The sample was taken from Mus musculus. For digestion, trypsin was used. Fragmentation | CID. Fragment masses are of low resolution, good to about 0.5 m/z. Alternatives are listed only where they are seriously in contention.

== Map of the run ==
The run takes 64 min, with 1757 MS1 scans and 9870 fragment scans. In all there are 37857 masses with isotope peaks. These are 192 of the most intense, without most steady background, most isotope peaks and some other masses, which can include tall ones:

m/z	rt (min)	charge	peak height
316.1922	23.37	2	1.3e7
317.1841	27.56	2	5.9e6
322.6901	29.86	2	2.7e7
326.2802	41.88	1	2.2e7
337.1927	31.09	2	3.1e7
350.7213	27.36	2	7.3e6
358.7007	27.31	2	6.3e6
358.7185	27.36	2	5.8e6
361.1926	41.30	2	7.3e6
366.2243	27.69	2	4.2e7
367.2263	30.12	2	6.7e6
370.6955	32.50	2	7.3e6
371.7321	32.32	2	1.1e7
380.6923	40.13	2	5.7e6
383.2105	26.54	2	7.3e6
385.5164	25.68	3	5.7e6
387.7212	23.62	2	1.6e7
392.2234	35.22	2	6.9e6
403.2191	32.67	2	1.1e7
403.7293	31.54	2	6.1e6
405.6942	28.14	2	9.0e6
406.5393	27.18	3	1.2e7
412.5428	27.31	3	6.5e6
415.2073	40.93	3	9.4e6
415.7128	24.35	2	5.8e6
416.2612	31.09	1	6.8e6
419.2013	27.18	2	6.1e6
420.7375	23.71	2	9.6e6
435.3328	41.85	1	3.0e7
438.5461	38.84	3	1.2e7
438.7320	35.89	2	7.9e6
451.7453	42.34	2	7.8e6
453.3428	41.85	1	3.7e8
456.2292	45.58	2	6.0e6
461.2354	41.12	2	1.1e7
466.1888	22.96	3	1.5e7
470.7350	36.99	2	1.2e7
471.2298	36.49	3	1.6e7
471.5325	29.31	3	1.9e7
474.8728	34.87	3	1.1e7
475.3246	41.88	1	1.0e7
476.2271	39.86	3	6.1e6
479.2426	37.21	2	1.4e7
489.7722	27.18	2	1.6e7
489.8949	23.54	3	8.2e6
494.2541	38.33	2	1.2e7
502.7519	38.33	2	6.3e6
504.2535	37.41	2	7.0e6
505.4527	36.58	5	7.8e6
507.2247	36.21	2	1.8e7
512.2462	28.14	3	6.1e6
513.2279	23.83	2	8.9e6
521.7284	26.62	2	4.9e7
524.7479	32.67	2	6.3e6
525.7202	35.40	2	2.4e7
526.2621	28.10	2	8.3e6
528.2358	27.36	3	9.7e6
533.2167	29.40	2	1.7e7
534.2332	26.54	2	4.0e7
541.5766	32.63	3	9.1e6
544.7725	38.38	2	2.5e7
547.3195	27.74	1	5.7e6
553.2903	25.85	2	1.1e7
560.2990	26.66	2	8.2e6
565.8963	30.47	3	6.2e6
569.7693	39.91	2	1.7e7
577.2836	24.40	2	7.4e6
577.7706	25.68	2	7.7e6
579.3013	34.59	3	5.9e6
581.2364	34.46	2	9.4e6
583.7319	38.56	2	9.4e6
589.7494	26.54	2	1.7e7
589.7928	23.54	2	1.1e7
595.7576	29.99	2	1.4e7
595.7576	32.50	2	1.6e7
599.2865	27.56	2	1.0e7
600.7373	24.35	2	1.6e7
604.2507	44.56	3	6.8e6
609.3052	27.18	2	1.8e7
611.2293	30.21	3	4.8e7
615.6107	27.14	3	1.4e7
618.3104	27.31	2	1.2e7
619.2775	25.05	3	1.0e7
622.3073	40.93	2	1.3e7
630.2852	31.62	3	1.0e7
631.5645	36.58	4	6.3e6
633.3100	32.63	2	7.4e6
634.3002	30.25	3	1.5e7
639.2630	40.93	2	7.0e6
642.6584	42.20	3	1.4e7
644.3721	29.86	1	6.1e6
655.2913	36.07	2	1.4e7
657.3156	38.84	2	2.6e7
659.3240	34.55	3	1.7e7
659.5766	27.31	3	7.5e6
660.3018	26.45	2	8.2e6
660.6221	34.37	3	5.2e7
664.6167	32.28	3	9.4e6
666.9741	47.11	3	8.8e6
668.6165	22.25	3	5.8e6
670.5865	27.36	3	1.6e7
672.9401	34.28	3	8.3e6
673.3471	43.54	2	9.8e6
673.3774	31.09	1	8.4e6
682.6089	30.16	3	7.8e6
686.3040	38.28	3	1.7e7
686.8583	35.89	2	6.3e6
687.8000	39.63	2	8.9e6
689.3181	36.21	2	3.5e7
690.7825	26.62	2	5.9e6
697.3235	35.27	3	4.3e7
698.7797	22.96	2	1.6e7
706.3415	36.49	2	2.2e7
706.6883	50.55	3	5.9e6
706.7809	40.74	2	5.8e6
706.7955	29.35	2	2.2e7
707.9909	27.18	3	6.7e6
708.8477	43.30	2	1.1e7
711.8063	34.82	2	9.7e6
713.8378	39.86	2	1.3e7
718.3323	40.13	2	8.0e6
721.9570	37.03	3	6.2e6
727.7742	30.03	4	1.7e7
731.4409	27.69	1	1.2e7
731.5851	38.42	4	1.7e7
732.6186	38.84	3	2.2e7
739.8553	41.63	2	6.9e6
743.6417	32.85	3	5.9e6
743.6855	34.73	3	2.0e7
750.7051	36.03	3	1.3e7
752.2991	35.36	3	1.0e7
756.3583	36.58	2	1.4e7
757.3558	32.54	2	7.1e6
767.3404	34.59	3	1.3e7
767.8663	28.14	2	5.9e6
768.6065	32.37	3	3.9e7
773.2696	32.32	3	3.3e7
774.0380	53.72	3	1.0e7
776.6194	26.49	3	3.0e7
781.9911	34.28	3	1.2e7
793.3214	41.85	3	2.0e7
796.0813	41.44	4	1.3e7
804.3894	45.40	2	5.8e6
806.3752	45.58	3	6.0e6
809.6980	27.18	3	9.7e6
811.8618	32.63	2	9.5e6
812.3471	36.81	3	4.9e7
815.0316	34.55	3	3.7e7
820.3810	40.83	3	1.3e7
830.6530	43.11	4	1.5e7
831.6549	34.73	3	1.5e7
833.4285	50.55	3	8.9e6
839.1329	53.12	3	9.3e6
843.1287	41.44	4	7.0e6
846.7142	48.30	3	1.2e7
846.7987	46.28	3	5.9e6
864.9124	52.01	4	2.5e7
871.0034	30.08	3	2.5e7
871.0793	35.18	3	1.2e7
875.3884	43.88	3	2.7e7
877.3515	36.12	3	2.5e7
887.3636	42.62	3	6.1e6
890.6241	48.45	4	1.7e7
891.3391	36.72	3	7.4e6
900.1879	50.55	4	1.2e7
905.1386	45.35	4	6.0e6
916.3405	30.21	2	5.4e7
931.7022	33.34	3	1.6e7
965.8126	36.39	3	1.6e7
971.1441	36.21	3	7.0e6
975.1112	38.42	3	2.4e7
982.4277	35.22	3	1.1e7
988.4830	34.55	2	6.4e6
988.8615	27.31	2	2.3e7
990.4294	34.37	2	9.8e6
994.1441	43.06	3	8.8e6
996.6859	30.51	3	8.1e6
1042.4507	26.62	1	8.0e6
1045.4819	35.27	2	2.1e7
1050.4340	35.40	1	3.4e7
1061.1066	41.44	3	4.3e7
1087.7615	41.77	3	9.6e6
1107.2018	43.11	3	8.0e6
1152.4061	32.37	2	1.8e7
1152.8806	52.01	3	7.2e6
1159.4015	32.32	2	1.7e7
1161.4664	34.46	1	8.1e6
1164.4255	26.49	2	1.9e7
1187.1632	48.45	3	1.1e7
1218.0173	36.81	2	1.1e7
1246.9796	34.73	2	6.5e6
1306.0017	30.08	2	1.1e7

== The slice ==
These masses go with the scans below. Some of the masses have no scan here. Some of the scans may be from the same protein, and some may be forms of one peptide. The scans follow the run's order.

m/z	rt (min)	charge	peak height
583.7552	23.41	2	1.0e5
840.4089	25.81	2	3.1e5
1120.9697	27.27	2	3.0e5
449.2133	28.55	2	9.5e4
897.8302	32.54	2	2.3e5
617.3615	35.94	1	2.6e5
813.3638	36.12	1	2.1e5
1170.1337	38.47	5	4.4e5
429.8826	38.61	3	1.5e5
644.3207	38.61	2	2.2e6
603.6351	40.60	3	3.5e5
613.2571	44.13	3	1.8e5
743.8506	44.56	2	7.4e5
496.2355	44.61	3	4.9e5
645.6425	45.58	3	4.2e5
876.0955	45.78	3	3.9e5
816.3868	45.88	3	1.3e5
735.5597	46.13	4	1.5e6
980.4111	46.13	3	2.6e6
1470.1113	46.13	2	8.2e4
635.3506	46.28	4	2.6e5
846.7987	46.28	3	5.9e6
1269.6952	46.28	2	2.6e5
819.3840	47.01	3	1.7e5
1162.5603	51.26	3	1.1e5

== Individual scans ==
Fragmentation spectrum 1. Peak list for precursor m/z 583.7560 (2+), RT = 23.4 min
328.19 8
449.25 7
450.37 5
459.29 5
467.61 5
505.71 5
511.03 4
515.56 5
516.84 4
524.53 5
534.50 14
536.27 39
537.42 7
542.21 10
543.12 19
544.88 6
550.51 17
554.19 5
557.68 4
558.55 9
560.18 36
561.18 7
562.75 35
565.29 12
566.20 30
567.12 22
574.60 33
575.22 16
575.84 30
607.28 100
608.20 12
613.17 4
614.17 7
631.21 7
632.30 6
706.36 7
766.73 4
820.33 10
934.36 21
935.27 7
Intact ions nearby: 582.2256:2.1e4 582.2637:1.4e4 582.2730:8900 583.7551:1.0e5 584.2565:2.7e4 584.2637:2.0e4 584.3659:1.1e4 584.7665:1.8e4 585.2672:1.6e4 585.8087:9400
Annotation:
m/z 449.25: y3 +C[Carbamidomethyl]NR
m/z 536.27: y4 +S
m/z 607.28: y5 +A
m/z 706.36: y6 +V
m/z 820.33: y7 +N
m/z 934.36: y8 +N
m/z 560.18: b5
m/z 631.21: b6 +A
m/z 542.21: b5-H2O
m/z 543.12: b5-NH3
m/z 613.17: b6-H2O
m/z 614.17: b6-NH3
m/z 574.60: prec-H2O++
m/z 537.42: y4 isotope
m/z 561.18: b5 isotope
m/z 608.20: y5 isotope
m/z 935.27: y8 isotope
Assignment: TMNNVASC[Carbamidomethyl]NR (99%)

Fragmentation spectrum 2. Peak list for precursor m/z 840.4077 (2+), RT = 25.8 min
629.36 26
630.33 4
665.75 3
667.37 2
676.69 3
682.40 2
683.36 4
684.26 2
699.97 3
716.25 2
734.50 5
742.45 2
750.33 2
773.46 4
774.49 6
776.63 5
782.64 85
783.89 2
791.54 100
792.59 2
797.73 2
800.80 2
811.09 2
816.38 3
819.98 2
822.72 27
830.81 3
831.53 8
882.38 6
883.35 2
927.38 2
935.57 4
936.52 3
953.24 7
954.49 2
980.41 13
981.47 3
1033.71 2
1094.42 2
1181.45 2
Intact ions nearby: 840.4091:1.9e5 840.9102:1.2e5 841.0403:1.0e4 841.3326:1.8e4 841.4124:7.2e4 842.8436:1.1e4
Annotation:
m/z 629.36: y6
m/z 980.41: y9 +PSS[Phospho]
m/z 1094.42: y10 +N
m/z 1181.45: y11 +S
m/z 882.38: y9-H3PO4
m/z 682.40: b7-H2O
m/z 683.36: b7-NH3
m/z 791.54: prec-H3PO4++
m/z 831.53: prec-H2O++
m/z 630.33: y6 isotope
m/z 684.26: b7-NH3 isotope
m/z 981.47: y9 isotope
Assignment: VLTANSNPSS[Phospho]PSAAKR (65%) or VLTANSNPS[Phospho]SPSAAKR (20%)
The fragments leave the site open.

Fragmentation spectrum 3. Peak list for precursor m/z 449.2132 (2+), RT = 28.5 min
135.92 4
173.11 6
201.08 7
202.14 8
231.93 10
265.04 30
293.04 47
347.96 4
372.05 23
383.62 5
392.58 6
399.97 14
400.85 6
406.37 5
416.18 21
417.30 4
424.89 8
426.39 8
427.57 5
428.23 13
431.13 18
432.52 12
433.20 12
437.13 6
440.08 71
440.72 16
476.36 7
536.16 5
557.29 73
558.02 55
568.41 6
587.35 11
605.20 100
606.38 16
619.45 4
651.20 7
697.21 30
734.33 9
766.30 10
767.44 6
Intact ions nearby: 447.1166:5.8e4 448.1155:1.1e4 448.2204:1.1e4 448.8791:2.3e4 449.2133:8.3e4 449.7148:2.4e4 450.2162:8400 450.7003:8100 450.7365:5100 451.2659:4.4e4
Annotation:
m/z 476.36: y4
m/z 605.20: y5 +E
m/z 734.33: y6 +E
m/z 293.04: b2 +YE
m/z 651.20: b5 +EKT
m/z 766.30: b6 +D
m/z 383.62: b6++
m/z 265.04: a2
m/z 440.08: prec-H2O++
m/z 606.38: y5 isotope
m/z 767.44: b6 isotope
Assignment: YEEKTDL (99%)

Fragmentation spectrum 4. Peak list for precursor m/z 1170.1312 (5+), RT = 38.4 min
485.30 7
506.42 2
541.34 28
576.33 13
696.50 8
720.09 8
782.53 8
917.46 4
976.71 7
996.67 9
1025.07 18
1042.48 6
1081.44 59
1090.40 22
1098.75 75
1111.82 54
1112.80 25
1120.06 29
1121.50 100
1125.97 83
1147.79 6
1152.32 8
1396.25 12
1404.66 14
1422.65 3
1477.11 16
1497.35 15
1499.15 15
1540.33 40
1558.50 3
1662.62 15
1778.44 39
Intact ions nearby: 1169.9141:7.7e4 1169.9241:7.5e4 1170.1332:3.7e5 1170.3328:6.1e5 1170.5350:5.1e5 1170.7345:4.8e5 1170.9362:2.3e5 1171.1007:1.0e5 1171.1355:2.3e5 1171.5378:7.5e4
Annotation: nothing assigned
Assignment: no peptide assigned

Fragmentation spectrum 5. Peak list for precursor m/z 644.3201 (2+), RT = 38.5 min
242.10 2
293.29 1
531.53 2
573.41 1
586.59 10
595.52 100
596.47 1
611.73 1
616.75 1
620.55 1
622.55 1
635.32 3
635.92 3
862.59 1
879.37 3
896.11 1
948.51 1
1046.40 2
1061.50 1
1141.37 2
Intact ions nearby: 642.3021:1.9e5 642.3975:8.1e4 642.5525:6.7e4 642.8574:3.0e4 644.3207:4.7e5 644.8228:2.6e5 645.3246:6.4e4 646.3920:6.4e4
Annotation:
m/z 879.37: y7
m/z 948.51: y8-H3PO4
m/z 1061.50: y9-H3PO4
m/z 595.52: prec-H3PO4++
m/z 635.32: prec-H2O++
m/z 635.92: prec-NH3++
Assignment: KLS[Phospho]QETFNIK (85%) or KLSQET[Phospho]FNIK (15%)
The fragments leave the site open.

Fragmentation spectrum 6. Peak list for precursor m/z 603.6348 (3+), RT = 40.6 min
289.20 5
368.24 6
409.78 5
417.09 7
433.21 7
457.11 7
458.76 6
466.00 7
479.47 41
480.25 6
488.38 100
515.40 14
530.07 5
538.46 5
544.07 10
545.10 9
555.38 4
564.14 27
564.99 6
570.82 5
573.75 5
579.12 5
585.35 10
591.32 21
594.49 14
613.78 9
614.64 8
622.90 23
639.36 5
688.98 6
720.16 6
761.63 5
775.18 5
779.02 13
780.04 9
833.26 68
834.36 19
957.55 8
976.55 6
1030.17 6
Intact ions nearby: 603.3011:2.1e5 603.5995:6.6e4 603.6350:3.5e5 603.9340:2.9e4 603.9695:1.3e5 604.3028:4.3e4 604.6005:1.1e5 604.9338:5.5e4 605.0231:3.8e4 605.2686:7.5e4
Annotation:
m/z 433.21: y4
m/z 564.14: y5 +M
m/z 779.02: y8 +GSA
m/z 488.38: y10++ +PV
m/z 594.49: y12++ +VL
m/z 720.16: b6
m/z 833.26: b7 +L
m/z 515.40: b9++ +PV
m/z 544.07: b10++ +G
m/z 622.90: b12++ +SA
m/z 585.35: y12-H2O++
m/z 368.24: b7-H3PO4++
m/z 538.46: b11-H3PO4++
m/z 573.75: b12-H3PO4++
m/z 613.78: b12-H2O++
m/z 639.36: b13-H3PO4++
m/z 479.47: y10-H2O++ or y10-NH3++
m/z 564.99: y5 isotope
m/z 834.36: b7 isotope
Assignment: IRSS[Phospho]PVLPVGSAMNGSR selected as M+1 (70%) or IRS[Phospho]SPVLPVGSAMNGSR selected as M+1 (25%)
The fragments leave the site open.

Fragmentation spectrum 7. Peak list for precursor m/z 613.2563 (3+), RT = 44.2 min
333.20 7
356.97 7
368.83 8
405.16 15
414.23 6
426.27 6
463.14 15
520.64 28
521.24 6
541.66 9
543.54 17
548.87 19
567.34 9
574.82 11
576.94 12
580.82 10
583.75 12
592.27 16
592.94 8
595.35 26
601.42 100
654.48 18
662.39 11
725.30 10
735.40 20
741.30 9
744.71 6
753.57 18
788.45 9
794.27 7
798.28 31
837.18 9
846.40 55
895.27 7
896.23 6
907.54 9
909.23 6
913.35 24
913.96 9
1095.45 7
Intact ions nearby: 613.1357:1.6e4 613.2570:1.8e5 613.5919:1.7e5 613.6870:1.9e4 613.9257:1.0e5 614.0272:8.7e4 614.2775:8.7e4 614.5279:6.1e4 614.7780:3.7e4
Annotation:
m/z 333.20: y2 +WK
m/z 567.34: y4 +SF
m/z 654.48: y5 +S
m/z 741.30: y6 +S
m/z 798.28: y7 +G
m/z 913.35: y8 +D
m/z 725.30: b6
m/z 520.64: b9++ +SLD
m/z 592.94: b11++ +GS
m/z 753.57: b14++ +SSF
m/z 846.40: b15++ +W
m/z 895.27: y8-H2O
m/z 1095.45: y10-H2O
m/z 356.97: b3-NH3
m/z 794.27: b7-H2O
m/z 414.23: b8-H3PO4++
m/z 543.54: b11-H3PO4++
m/z 583.75: b11-H2O++
m/z 837.18: b15-H2O++
m/z 463.14: b8++ or y3-NH3
m/z 580.82: prec-H3PO4+++
Assignment: RGC[Carbamidomethyl]S[Phospho]PSSLDGSSSFWK (80%) or RGC[Carbamidomethyl]SPS[Phospho]SLDGSSSFWK (15%)
The fragments leave the site open.

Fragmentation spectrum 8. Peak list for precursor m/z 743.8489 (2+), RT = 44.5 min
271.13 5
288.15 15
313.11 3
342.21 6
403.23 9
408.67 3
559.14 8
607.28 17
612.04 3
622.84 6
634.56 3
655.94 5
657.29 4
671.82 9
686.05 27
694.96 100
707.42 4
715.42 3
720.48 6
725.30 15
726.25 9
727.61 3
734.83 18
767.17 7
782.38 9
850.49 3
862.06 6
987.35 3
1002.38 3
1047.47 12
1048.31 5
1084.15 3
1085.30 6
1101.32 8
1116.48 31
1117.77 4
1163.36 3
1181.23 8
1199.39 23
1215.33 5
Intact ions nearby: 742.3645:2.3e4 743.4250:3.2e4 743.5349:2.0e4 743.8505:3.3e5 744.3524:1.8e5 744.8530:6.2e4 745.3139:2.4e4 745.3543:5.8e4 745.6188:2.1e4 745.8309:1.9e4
Annotation:
m/z 288.15: y2 +LR
m/z 403.23: y3 +D
m/z 607.28: y5 +GF
m/z 720.48: y6 +L
m/z 1047.47: y9 +PTE
m/z 671.82: y11++ +KS[Phospho]
m/z 715.42: y12++ +S
m/z 767.17: b7
m/z 1199.39: b11
m/z 271.13: y2-NH3
m/z 1116.48: y10-H3PO4
m/z 622.84: y11-H3PO4++
m/z 342.21: b4-H3PO4
m/z 782.38: b8-H3PO4
m/z 694.96: prec-H3PO4++
m/z 734.83: prec-H2O++
m/z 1048.31: y9 isotope
Assignment: GSKS[Phospho]PTELGFDLR (98%)

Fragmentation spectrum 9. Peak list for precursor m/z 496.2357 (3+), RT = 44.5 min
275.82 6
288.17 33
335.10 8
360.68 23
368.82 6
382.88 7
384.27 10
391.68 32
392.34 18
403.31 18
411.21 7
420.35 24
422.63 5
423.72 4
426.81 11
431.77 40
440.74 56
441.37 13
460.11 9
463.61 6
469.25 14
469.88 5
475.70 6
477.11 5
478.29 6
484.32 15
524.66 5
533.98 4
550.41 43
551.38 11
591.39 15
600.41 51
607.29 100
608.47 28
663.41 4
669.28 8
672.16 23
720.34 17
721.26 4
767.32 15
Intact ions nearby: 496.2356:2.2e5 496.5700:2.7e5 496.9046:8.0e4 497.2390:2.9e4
Same neutral mass as scan 8, in a different charge state and at about the same time. Recurring here: scan 8's b7, y2, y3, y5, y6 and y11++.
Annotation:
m/z 288.17: y2 +LR
m/z 403.31: y3 +D
m/z 550.41: y4 +F
m/z 275.82: y4++
m/z 607.29: y5 +G
m/z 720.34: y6 +L
m/z 360.68: y6++
m/z 475.70: y8++ +TE
m/z 672.16: y11++ +KS[Phospho]P
m/z 767.32: b7
m/z 384.27: b7++
m/z 440.74: b8++ +L
m/z 469.25: b9++ +G
m/z 600.41: b11++ +FD
m/z 669.28: b7-H3PO4
m/z 335.10: b7-H3PO4++
m/z 391.68: b8-H3PO4++
m/z 431.77: b8-H2O++
m/z 420.35: b9-H3PO4++
m/z 591.39: b11-H2O++
m/z 608.47: y5 isotope
m/z 721.26: y6 isotope
Assignment: GSKS[Phospho]PTELGFDLR (80%) or GS[Phospho]KSPTELGFDLR (20%)
The fragments leave the site open.

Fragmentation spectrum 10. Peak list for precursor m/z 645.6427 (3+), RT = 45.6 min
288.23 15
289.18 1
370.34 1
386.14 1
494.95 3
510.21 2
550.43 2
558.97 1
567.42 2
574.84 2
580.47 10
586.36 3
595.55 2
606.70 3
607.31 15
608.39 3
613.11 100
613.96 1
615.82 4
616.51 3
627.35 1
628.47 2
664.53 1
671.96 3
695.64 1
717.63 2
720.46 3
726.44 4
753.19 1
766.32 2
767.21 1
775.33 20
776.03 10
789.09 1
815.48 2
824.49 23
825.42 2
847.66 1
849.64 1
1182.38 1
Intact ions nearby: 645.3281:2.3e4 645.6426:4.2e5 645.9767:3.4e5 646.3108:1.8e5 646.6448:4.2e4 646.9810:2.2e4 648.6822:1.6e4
Relative to scan 8, this peptide measures about 448.22 Da heavier. The peaks in common include that scan's y2, y5, y6 and y11++.
Annotation:
m/z 288.23: y2 +LR
m/z 550.43: y4 +FD
m/z 607.31: y5 +G
m/z 720.46: y6 +L
m/z 671.96: y11++
m/z 824.49: b14++
m/z 494.95: b9-H3PO4++
m/z 615.82: b11-H3PO4++
m/z 815.48: b14-H2O++
m/z 613.11: prec-H3PO4+++
Assignment: VLRGS[Phospho]KS[Phospho]PTELGFDLR (60%) or VLRGSKS[Phospho]PT[Phospho]ELGFDLR (25%) or VLRGS[Phospho]KSPT[Phospho]ELGFDLR (5%)
The fragments leave the site open.

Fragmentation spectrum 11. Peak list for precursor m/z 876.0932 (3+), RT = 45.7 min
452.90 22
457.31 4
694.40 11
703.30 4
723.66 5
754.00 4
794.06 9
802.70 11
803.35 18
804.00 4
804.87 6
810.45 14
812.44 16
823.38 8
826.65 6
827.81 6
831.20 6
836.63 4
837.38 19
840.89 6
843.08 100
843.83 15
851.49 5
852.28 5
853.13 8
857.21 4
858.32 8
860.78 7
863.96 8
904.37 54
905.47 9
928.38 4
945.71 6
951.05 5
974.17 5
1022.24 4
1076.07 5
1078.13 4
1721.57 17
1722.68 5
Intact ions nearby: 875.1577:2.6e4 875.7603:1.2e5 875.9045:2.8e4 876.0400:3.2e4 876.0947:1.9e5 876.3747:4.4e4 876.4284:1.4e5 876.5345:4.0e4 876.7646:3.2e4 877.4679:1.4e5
Annotation:
m/z 694.40: y6
m/z 904.37: y8 +PL
m/z 452.90: y8++
m/z 794.06: y21+++
m/z 1721.57: b16
m/z 857.21: b9-H2O
m/z 858.32: b9-NH3
m/z 802.70: b15-H2O++
m/z 812.44: b16-H3PO4++
m/z 852.28: b16-H2O++
m/z 860.78: b17-H3PO4++
m/z 1078.13: b21-H3PO4++
m/z 843.08: prec-H3PO4+++
m/z 905.47: y8 isotope
m/z 1722.68: b16 isotope
Assignment: SASVLSKSDS[Phospho]QAS[Phospho]LTVPLSPHVVR selected as M+1 (15%) or SASVLSKS[Phospho]DSQAS[Phospho]LTVPLSPHVVR selected as M+1 (5%) or S[Phospho]ASVLSKSDSQAS[Phospho]LTVPLSPHVVR selected as M+1 (5%) or SAS[Phospho]VLSKSDSQAS[Phospho]LTVPLSPHVVR selected as M+1 (5%)
The fragments leave the site open.

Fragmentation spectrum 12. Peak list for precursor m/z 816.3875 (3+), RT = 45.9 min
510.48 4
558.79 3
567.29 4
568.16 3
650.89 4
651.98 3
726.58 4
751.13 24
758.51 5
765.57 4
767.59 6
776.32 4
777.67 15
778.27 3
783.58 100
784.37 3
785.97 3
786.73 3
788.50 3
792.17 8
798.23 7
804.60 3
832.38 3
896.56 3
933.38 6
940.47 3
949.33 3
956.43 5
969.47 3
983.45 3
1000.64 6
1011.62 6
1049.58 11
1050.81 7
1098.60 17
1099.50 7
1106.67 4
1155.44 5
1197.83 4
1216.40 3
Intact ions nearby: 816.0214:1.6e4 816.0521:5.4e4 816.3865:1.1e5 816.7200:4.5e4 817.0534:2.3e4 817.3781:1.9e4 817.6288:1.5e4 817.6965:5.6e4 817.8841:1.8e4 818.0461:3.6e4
Annotation:
m/z 650.89: y11++
m/z 1011.62: y18++
m/z 1098.60: y20++ +SS
m/z 896.56: b9
m/z 983.45: b10 +S
m/z 1049.58: y20-H3PO4++
m/z 783.58: prec-H3PO4+++
Assignment: HLSSSTVAISYS[Phospho]PDRALGS[Phospho]PLK selected as M+1 (85%)

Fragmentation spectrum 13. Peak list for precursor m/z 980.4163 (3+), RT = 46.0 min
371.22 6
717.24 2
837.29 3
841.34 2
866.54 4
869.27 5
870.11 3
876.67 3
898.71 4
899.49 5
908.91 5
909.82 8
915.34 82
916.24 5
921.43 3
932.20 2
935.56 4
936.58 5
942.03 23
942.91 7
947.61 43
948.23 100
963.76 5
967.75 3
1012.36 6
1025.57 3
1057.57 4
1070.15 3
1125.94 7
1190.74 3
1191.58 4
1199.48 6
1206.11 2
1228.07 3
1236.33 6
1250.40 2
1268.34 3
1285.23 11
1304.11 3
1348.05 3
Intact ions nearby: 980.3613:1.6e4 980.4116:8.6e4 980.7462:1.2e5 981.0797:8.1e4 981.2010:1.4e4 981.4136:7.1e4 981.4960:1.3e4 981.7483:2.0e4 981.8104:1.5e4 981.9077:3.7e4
Annotation:
m/z 371.22: y3 +VPR
m/z 1012.36: y16++
m/z 1070.15: y17++ +D
m/z 1190.74: y19++ +LQ
m/z 1285.23: b21++
m/z 909.82: y23-H3PO4+++
m/z 1057.57: b18-H3PO4++
m/z 1236.33: b21-H3PO4++
m/z 947.61: prec-H3PO4+++
Assignment: NMAQDLQDKES[Phospho]S[Phospho]GEEEIFNKDVPR (90%)

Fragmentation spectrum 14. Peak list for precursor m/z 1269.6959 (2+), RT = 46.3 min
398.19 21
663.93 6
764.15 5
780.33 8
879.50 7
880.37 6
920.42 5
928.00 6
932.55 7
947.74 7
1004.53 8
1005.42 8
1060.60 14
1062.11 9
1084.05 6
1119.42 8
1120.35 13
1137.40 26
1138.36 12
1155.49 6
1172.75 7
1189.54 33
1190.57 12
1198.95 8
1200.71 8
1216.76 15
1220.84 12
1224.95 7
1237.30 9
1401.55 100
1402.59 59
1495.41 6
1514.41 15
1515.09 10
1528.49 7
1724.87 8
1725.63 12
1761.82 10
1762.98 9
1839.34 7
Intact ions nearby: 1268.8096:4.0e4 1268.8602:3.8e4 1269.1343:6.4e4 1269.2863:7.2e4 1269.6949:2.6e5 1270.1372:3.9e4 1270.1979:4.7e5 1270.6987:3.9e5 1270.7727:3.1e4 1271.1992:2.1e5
Annotation:
m/z 398.19: y4
m/z 764.15: y8
m/z 932.55: y10 +PA
m/z 1060.60: y11 +K
m/z 1189.54: y12 +E
m/z 1401.55: y14 +PD
m/z 1724.87: y17 +PLL
m/z 920.42: y18++ +N
m/z 1137.40: b10
m/z 1119.42: b10-H2O
m/z 1120.35: b10-NH3
m/z 1216.76: b11-H2O
m/z 1062.11: b20-H2O++
m/z 1138.36: b10 isotope
m/z 1190.57: y12 isotope
m/z 1402.59: y14 isotope
Assignment: VLQTEENPLLPDEKPAPGLVPGPK (90%)

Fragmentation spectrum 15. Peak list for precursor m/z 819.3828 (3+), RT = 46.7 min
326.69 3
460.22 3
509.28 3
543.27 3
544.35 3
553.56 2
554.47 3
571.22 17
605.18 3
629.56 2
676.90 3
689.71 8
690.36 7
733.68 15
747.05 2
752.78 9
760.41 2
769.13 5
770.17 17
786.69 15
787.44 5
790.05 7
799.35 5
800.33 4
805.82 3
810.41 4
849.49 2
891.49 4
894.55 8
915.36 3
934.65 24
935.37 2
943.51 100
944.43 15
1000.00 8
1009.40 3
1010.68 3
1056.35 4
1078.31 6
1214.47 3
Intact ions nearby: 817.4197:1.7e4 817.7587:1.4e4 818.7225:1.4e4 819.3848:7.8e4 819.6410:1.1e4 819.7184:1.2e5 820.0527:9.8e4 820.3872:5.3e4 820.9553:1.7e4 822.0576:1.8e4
Annotation:
m/z 326.69: y5++
m/z 509.28: y8++ +PST[Phospho]
m/z 689.71: y11++ +PPS[Phospho]
m/z 733.68: y12++ +S
m/z 943.51: y16++
m/z 1000.00: y17++ +L
m/z 752.78: y19+++ +EQ
m/z 571.22: b5
m/z 769.13: b14++
m/z 934.65: y16-H2O++
m/z 786.69: prec-H3PO4+++
Assignment: AEEQLPPLLSPPS[Phospho]PST[Phospho]PHSRR (55%) or AEEQLPPLLSPPS[Phospho]PS[Phospho]TPHSRR (30%) or AEEQLPPLLSPPS[Phospho]PSTPHS[Phospho]RR (5%)
The fragments leave the site open.

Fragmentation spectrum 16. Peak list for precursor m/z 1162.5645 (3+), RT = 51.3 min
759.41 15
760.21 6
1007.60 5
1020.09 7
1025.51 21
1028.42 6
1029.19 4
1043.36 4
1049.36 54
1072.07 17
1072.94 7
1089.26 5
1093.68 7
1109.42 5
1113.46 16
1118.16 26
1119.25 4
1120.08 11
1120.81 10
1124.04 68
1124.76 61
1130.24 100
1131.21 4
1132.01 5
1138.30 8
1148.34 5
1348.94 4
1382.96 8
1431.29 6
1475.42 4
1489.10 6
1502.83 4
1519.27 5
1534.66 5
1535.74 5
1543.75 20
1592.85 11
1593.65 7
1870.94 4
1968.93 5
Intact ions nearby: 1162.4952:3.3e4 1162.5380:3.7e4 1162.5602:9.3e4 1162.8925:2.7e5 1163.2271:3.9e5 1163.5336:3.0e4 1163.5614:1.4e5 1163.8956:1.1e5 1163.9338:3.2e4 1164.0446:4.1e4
Annotation:
m/z 1113.46: y9
m/z 1028.42: y17++
m/z 1489.10: y25++
m/z 1025.51: y26+++ +P
m/z 1968.93: b18
m/z 1049.36: b19++ +E
m/z 1534.66: b27++
m/z 1870.94: b18-H3PO4
m/z 1138.30: b21-H3PO4++
m/z 1543.75: b28-H3PO4++
m/z 759.41: y12++ or b21-H3PO4+++
m/z 1072.07: b29-H3PO4+++ or y28-H2O+++
m/z 1130.24: prec-H3PO4+++
Assignment: S[Phospho]SSAPNVHINTIEPVNIDEKFPEVELQDQR (30%) or SSS[Phospho]APNVHINTIEPVNIDEKFPEVELQDQR (25%) or SS[Phospho]SAPNVHINTIEPVNIDEKFPEVELQDQR (20%) or SSSAPNVHINT[Phospho]IEPVNIDEKFPEVELQDQR (10%)
The fragments leave the site open.

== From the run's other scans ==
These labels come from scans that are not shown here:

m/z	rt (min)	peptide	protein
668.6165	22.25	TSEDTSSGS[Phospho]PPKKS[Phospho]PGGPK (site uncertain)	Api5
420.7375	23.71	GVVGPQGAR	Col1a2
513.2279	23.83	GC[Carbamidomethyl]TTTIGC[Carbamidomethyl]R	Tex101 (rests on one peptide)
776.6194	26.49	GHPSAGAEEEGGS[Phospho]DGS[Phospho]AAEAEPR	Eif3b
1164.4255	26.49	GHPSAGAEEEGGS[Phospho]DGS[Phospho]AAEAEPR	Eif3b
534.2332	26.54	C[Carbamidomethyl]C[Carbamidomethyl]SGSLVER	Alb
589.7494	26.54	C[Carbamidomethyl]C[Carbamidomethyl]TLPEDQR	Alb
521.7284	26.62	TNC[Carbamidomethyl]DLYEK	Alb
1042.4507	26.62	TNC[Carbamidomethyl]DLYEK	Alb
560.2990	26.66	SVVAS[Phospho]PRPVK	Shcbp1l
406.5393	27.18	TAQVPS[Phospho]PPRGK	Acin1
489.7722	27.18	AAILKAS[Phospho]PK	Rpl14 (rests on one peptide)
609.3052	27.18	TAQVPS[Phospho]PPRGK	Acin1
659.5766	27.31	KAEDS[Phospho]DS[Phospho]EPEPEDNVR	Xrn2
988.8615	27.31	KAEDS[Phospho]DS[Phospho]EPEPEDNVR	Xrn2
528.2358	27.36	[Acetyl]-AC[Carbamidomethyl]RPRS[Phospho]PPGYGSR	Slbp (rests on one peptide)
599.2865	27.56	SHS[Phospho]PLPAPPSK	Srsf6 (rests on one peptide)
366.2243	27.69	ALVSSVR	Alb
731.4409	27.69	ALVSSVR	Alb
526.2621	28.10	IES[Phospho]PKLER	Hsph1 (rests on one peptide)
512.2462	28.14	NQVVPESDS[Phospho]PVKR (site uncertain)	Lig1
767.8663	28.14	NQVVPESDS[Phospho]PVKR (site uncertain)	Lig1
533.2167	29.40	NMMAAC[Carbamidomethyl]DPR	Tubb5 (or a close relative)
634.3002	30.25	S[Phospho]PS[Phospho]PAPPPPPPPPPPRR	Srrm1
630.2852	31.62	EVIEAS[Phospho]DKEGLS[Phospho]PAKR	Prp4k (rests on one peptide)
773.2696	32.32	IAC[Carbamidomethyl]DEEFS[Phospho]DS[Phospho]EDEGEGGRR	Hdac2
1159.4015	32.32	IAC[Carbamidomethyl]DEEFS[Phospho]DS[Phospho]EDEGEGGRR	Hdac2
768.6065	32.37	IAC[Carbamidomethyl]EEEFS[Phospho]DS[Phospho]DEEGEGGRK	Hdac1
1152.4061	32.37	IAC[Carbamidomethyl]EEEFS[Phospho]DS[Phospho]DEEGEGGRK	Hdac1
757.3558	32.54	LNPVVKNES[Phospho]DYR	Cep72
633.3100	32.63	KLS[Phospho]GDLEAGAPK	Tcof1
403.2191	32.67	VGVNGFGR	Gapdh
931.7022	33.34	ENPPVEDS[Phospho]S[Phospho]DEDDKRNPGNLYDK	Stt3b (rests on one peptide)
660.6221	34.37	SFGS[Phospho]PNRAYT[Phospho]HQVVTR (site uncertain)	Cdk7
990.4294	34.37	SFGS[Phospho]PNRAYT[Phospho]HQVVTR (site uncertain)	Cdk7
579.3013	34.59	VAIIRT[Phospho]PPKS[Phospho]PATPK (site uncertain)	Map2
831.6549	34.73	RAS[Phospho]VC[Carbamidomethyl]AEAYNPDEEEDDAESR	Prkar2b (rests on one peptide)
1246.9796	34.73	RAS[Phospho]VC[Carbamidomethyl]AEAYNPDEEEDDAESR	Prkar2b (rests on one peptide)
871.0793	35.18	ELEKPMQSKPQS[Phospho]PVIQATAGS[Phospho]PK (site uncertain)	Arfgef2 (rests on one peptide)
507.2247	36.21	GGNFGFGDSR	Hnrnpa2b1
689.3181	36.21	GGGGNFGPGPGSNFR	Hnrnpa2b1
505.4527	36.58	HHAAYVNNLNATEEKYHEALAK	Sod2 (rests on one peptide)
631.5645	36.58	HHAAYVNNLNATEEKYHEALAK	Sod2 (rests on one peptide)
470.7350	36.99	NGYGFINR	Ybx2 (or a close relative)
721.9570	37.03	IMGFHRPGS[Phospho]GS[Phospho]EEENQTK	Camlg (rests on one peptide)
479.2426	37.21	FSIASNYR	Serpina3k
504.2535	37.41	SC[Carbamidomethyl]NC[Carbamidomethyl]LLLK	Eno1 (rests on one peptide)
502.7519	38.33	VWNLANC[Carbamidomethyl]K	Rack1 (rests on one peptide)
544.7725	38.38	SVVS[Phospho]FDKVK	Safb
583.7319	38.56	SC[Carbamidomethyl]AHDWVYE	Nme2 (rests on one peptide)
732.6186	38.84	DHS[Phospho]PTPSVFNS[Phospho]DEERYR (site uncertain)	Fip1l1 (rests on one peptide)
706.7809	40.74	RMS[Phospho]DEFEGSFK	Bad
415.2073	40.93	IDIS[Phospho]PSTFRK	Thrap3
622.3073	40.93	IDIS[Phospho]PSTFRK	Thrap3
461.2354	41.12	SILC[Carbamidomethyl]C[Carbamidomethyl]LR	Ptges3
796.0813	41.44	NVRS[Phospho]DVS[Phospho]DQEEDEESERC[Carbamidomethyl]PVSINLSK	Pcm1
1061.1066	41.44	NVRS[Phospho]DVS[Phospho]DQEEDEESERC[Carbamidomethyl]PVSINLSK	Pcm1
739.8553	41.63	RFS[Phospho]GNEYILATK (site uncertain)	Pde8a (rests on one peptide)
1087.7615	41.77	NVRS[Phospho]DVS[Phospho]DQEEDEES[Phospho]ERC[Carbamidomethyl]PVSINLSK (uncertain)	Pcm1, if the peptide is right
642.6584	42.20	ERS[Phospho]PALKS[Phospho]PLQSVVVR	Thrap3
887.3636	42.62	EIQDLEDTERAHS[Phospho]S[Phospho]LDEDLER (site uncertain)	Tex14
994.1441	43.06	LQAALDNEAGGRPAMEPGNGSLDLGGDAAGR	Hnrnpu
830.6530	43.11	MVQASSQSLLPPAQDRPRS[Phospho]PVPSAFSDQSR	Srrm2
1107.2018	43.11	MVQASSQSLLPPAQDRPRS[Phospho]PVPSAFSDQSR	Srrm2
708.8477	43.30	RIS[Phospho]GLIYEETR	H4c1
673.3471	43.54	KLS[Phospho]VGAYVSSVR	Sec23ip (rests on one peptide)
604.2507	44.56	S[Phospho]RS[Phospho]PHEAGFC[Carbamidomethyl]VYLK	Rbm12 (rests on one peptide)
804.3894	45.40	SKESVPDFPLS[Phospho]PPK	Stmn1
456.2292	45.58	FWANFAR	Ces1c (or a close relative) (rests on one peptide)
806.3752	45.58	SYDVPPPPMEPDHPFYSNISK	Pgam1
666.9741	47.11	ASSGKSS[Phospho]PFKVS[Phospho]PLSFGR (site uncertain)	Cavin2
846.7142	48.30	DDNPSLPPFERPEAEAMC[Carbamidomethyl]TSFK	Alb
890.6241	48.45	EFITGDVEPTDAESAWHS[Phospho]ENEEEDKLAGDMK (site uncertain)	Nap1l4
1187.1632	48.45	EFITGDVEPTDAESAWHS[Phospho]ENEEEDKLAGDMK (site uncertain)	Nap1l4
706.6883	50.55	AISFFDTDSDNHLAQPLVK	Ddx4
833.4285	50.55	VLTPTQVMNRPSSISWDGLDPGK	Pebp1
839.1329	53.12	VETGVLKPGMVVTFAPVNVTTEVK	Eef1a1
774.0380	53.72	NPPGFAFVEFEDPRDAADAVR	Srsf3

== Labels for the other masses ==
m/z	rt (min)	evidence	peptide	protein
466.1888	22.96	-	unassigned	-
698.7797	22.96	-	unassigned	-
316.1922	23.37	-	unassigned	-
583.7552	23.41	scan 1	TMNNVASC[Carbamidomethyl]NR	Trafd1
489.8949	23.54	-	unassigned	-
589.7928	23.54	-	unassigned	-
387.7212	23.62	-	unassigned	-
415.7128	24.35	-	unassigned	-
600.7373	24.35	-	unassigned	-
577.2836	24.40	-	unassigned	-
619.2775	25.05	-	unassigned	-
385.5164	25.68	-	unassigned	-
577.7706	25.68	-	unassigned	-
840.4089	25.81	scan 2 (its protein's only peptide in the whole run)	VLTANSNPSS[Phospho]PSAAKR (site uncertain)	Mrgbp (rests on one peptide)
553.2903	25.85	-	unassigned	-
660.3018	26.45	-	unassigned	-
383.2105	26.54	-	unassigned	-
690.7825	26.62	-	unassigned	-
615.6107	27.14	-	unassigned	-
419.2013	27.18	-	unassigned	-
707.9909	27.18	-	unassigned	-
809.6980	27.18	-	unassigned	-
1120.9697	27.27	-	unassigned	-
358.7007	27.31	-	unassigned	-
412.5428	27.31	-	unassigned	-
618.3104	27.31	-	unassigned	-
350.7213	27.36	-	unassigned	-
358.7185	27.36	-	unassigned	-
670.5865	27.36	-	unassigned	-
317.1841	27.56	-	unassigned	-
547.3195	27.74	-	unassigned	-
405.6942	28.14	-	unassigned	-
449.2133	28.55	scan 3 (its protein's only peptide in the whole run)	YEEKTDL	Pla2g12a (rests on one peptide)
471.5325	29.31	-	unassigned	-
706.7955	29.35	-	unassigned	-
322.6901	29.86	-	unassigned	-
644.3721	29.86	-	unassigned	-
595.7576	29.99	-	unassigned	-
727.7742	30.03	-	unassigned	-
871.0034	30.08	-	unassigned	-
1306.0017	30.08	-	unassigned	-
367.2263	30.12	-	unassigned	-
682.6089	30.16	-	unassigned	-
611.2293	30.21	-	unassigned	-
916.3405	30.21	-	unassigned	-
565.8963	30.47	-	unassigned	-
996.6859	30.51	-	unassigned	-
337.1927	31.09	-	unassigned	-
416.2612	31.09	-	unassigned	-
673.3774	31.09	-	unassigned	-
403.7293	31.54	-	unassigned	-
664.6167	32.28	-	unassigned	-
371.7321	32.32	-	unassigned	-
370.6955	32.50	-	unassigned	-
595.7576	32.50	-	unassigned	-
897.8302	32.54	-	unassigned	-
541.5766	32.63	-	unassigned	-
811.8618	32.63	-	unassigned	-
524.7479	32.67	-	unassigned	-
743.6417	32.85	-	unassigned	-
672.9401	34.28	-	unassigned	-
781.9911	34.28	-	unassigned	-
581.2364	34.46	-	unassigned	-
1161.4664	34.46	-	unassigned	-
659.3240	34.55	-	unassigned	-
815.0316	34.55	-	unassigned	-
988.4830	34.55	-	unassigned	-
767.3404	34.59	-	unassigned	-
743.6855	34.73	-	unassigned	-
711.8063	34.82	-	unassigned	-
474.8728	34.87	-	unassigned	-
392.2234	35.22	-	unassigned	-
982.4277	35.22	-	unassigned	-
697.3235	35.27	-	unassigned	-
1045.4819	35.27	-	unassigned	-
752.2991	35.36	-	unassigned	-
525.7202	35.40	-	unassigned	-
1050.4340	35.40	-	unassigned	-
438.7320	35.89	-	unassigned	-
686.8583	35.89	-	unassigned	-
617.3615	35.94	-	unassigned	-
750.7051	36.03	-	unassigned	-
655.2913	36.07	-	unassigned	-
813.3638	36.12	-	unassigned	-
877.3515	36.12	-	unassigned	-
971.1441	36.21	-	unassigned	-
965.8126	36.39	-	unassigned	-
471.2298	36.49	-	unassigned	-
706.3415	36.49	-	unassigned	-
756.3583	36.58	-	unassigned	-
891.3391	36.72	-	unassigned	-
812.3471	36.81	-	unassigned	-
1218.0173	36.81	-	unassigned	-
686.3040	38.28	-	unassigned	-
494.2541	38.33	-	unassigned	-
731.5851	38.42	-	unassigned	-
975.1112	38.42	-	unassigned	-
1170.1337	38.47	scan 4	unassigned	-
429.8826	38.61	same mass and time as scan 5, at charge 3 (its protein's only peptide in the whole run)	KLS[Phospho]QETFNIK (site uncertain)	Nbn (rests on one peptide)
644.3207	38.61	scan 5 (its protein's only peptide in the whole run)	KLS[Phospho]QETFNIK (site uncertain)	Nbn (rests on one peptide)
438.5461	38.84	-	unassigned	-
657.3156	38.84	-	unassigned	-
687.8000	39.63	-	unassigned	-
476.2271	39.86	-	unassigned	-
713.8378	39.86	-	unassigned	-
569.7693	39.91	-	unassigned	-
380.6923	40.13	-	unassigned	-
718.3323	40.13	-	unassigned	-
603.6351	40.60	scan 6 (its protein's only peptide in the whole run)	IRSS[Phospho]PVLPVGSAMNGSR selected as M+1 (site uncertain)	Zeb1 (rests on one peptide)
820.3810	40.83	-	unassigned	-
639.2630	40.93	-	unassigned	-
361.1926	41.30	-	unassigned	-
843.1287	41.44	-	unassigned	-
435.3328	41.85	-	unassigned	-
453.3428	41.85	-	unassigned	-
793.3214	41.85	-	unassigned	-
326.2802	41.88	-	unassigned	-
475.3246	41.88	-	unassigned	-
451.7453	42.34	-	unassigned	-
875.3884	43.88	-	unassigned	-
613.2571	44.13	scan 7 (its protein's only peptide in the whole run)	RGC[Carbamidomethyl]S[Phospho]PSSLDGSSSFWK (site uncertain)	Tasor2 (rests on one peptide)
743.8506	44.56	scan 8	GSKS[Phospho]PTELGFDLR	Efhb
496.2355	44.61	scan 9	GSKS[Phospho]PTELGFDLR (site uncertain)	Efhb
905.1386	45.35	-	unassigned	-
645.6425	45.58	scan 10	VLRGS[Phospho]KS[Phospho]PTELGFDLR (site uncertain)	Efhb
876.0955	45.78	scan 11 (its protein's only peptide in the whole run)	SASVLSKSDS[Phospho]QAS[Phospho]LTVPLSPHVVR selected as M+1 (only a guess)	Smcr8, if the peptide is right (rests on one peptide)
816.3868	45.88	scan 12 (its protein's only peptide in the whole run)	HLSSSTVAISYS[Phospho]PDRALGS[Phospho]PLK selected as M+1	Map7d2 (rests on one peptide)
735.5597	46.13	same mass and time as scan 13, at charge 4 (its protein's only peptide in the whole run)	NMAQDLQDKES[Phospho]S[Phospho]GEEEIFNKDVPR	Lrrc37a (rests on one peptide)
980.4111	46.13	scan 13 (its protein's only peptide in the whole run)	NMAQDLQDKES[Phospho]S[Phospho]GEEEIFNKDVPR	Lrrc37a (rests on one peptide)
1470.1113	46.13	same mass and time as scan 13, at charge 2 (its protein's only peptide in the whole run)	NMAQDLQDKES[Phospho]S[Phospho]GEEEIFNKDVPR	Lrrc37a (rests on one peptide)
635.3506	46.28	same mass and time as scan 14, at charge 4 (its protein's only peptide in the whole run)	VLQTEENPLLPDEKPAPGLVPGPK	a variant or close relative of Art3 (rests on one peptide)
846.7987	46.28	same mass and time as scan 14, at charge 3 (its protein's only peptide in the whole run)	VLQTEENPLLPDEKPAPGLVPGPK	a variant or close relative of Art3 (rests on one peptide)
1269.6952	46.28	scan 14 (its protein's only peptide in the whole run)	VLQTEENPLLPDEKPAPGLVPGPK	a variant or close relative of Art3 (rests on one peptide)
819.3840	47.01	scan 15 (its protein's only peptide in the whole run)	AEEQLPPLLSPPS[Phospho]PST[Phospho]PHSRR (site uncertain)	Mprip (rests on one peptide)
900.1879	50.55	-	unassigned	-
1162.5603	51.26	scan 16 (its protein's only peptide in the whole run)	S[Phospho]SSAPNVHINTIEPVNIDEKFPEVELQDQR (site uncertain)	a variant or close relative of Braf (rests on one peptide)
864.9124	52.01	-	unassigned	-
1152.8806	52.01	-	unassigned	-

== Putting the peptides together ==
- Scans 8, 9 and 10: 2 peptides of EF-hand domain-containing family member B (Efhb, Q8CDU5). These scans cover residues 50-65 of its 853 residues.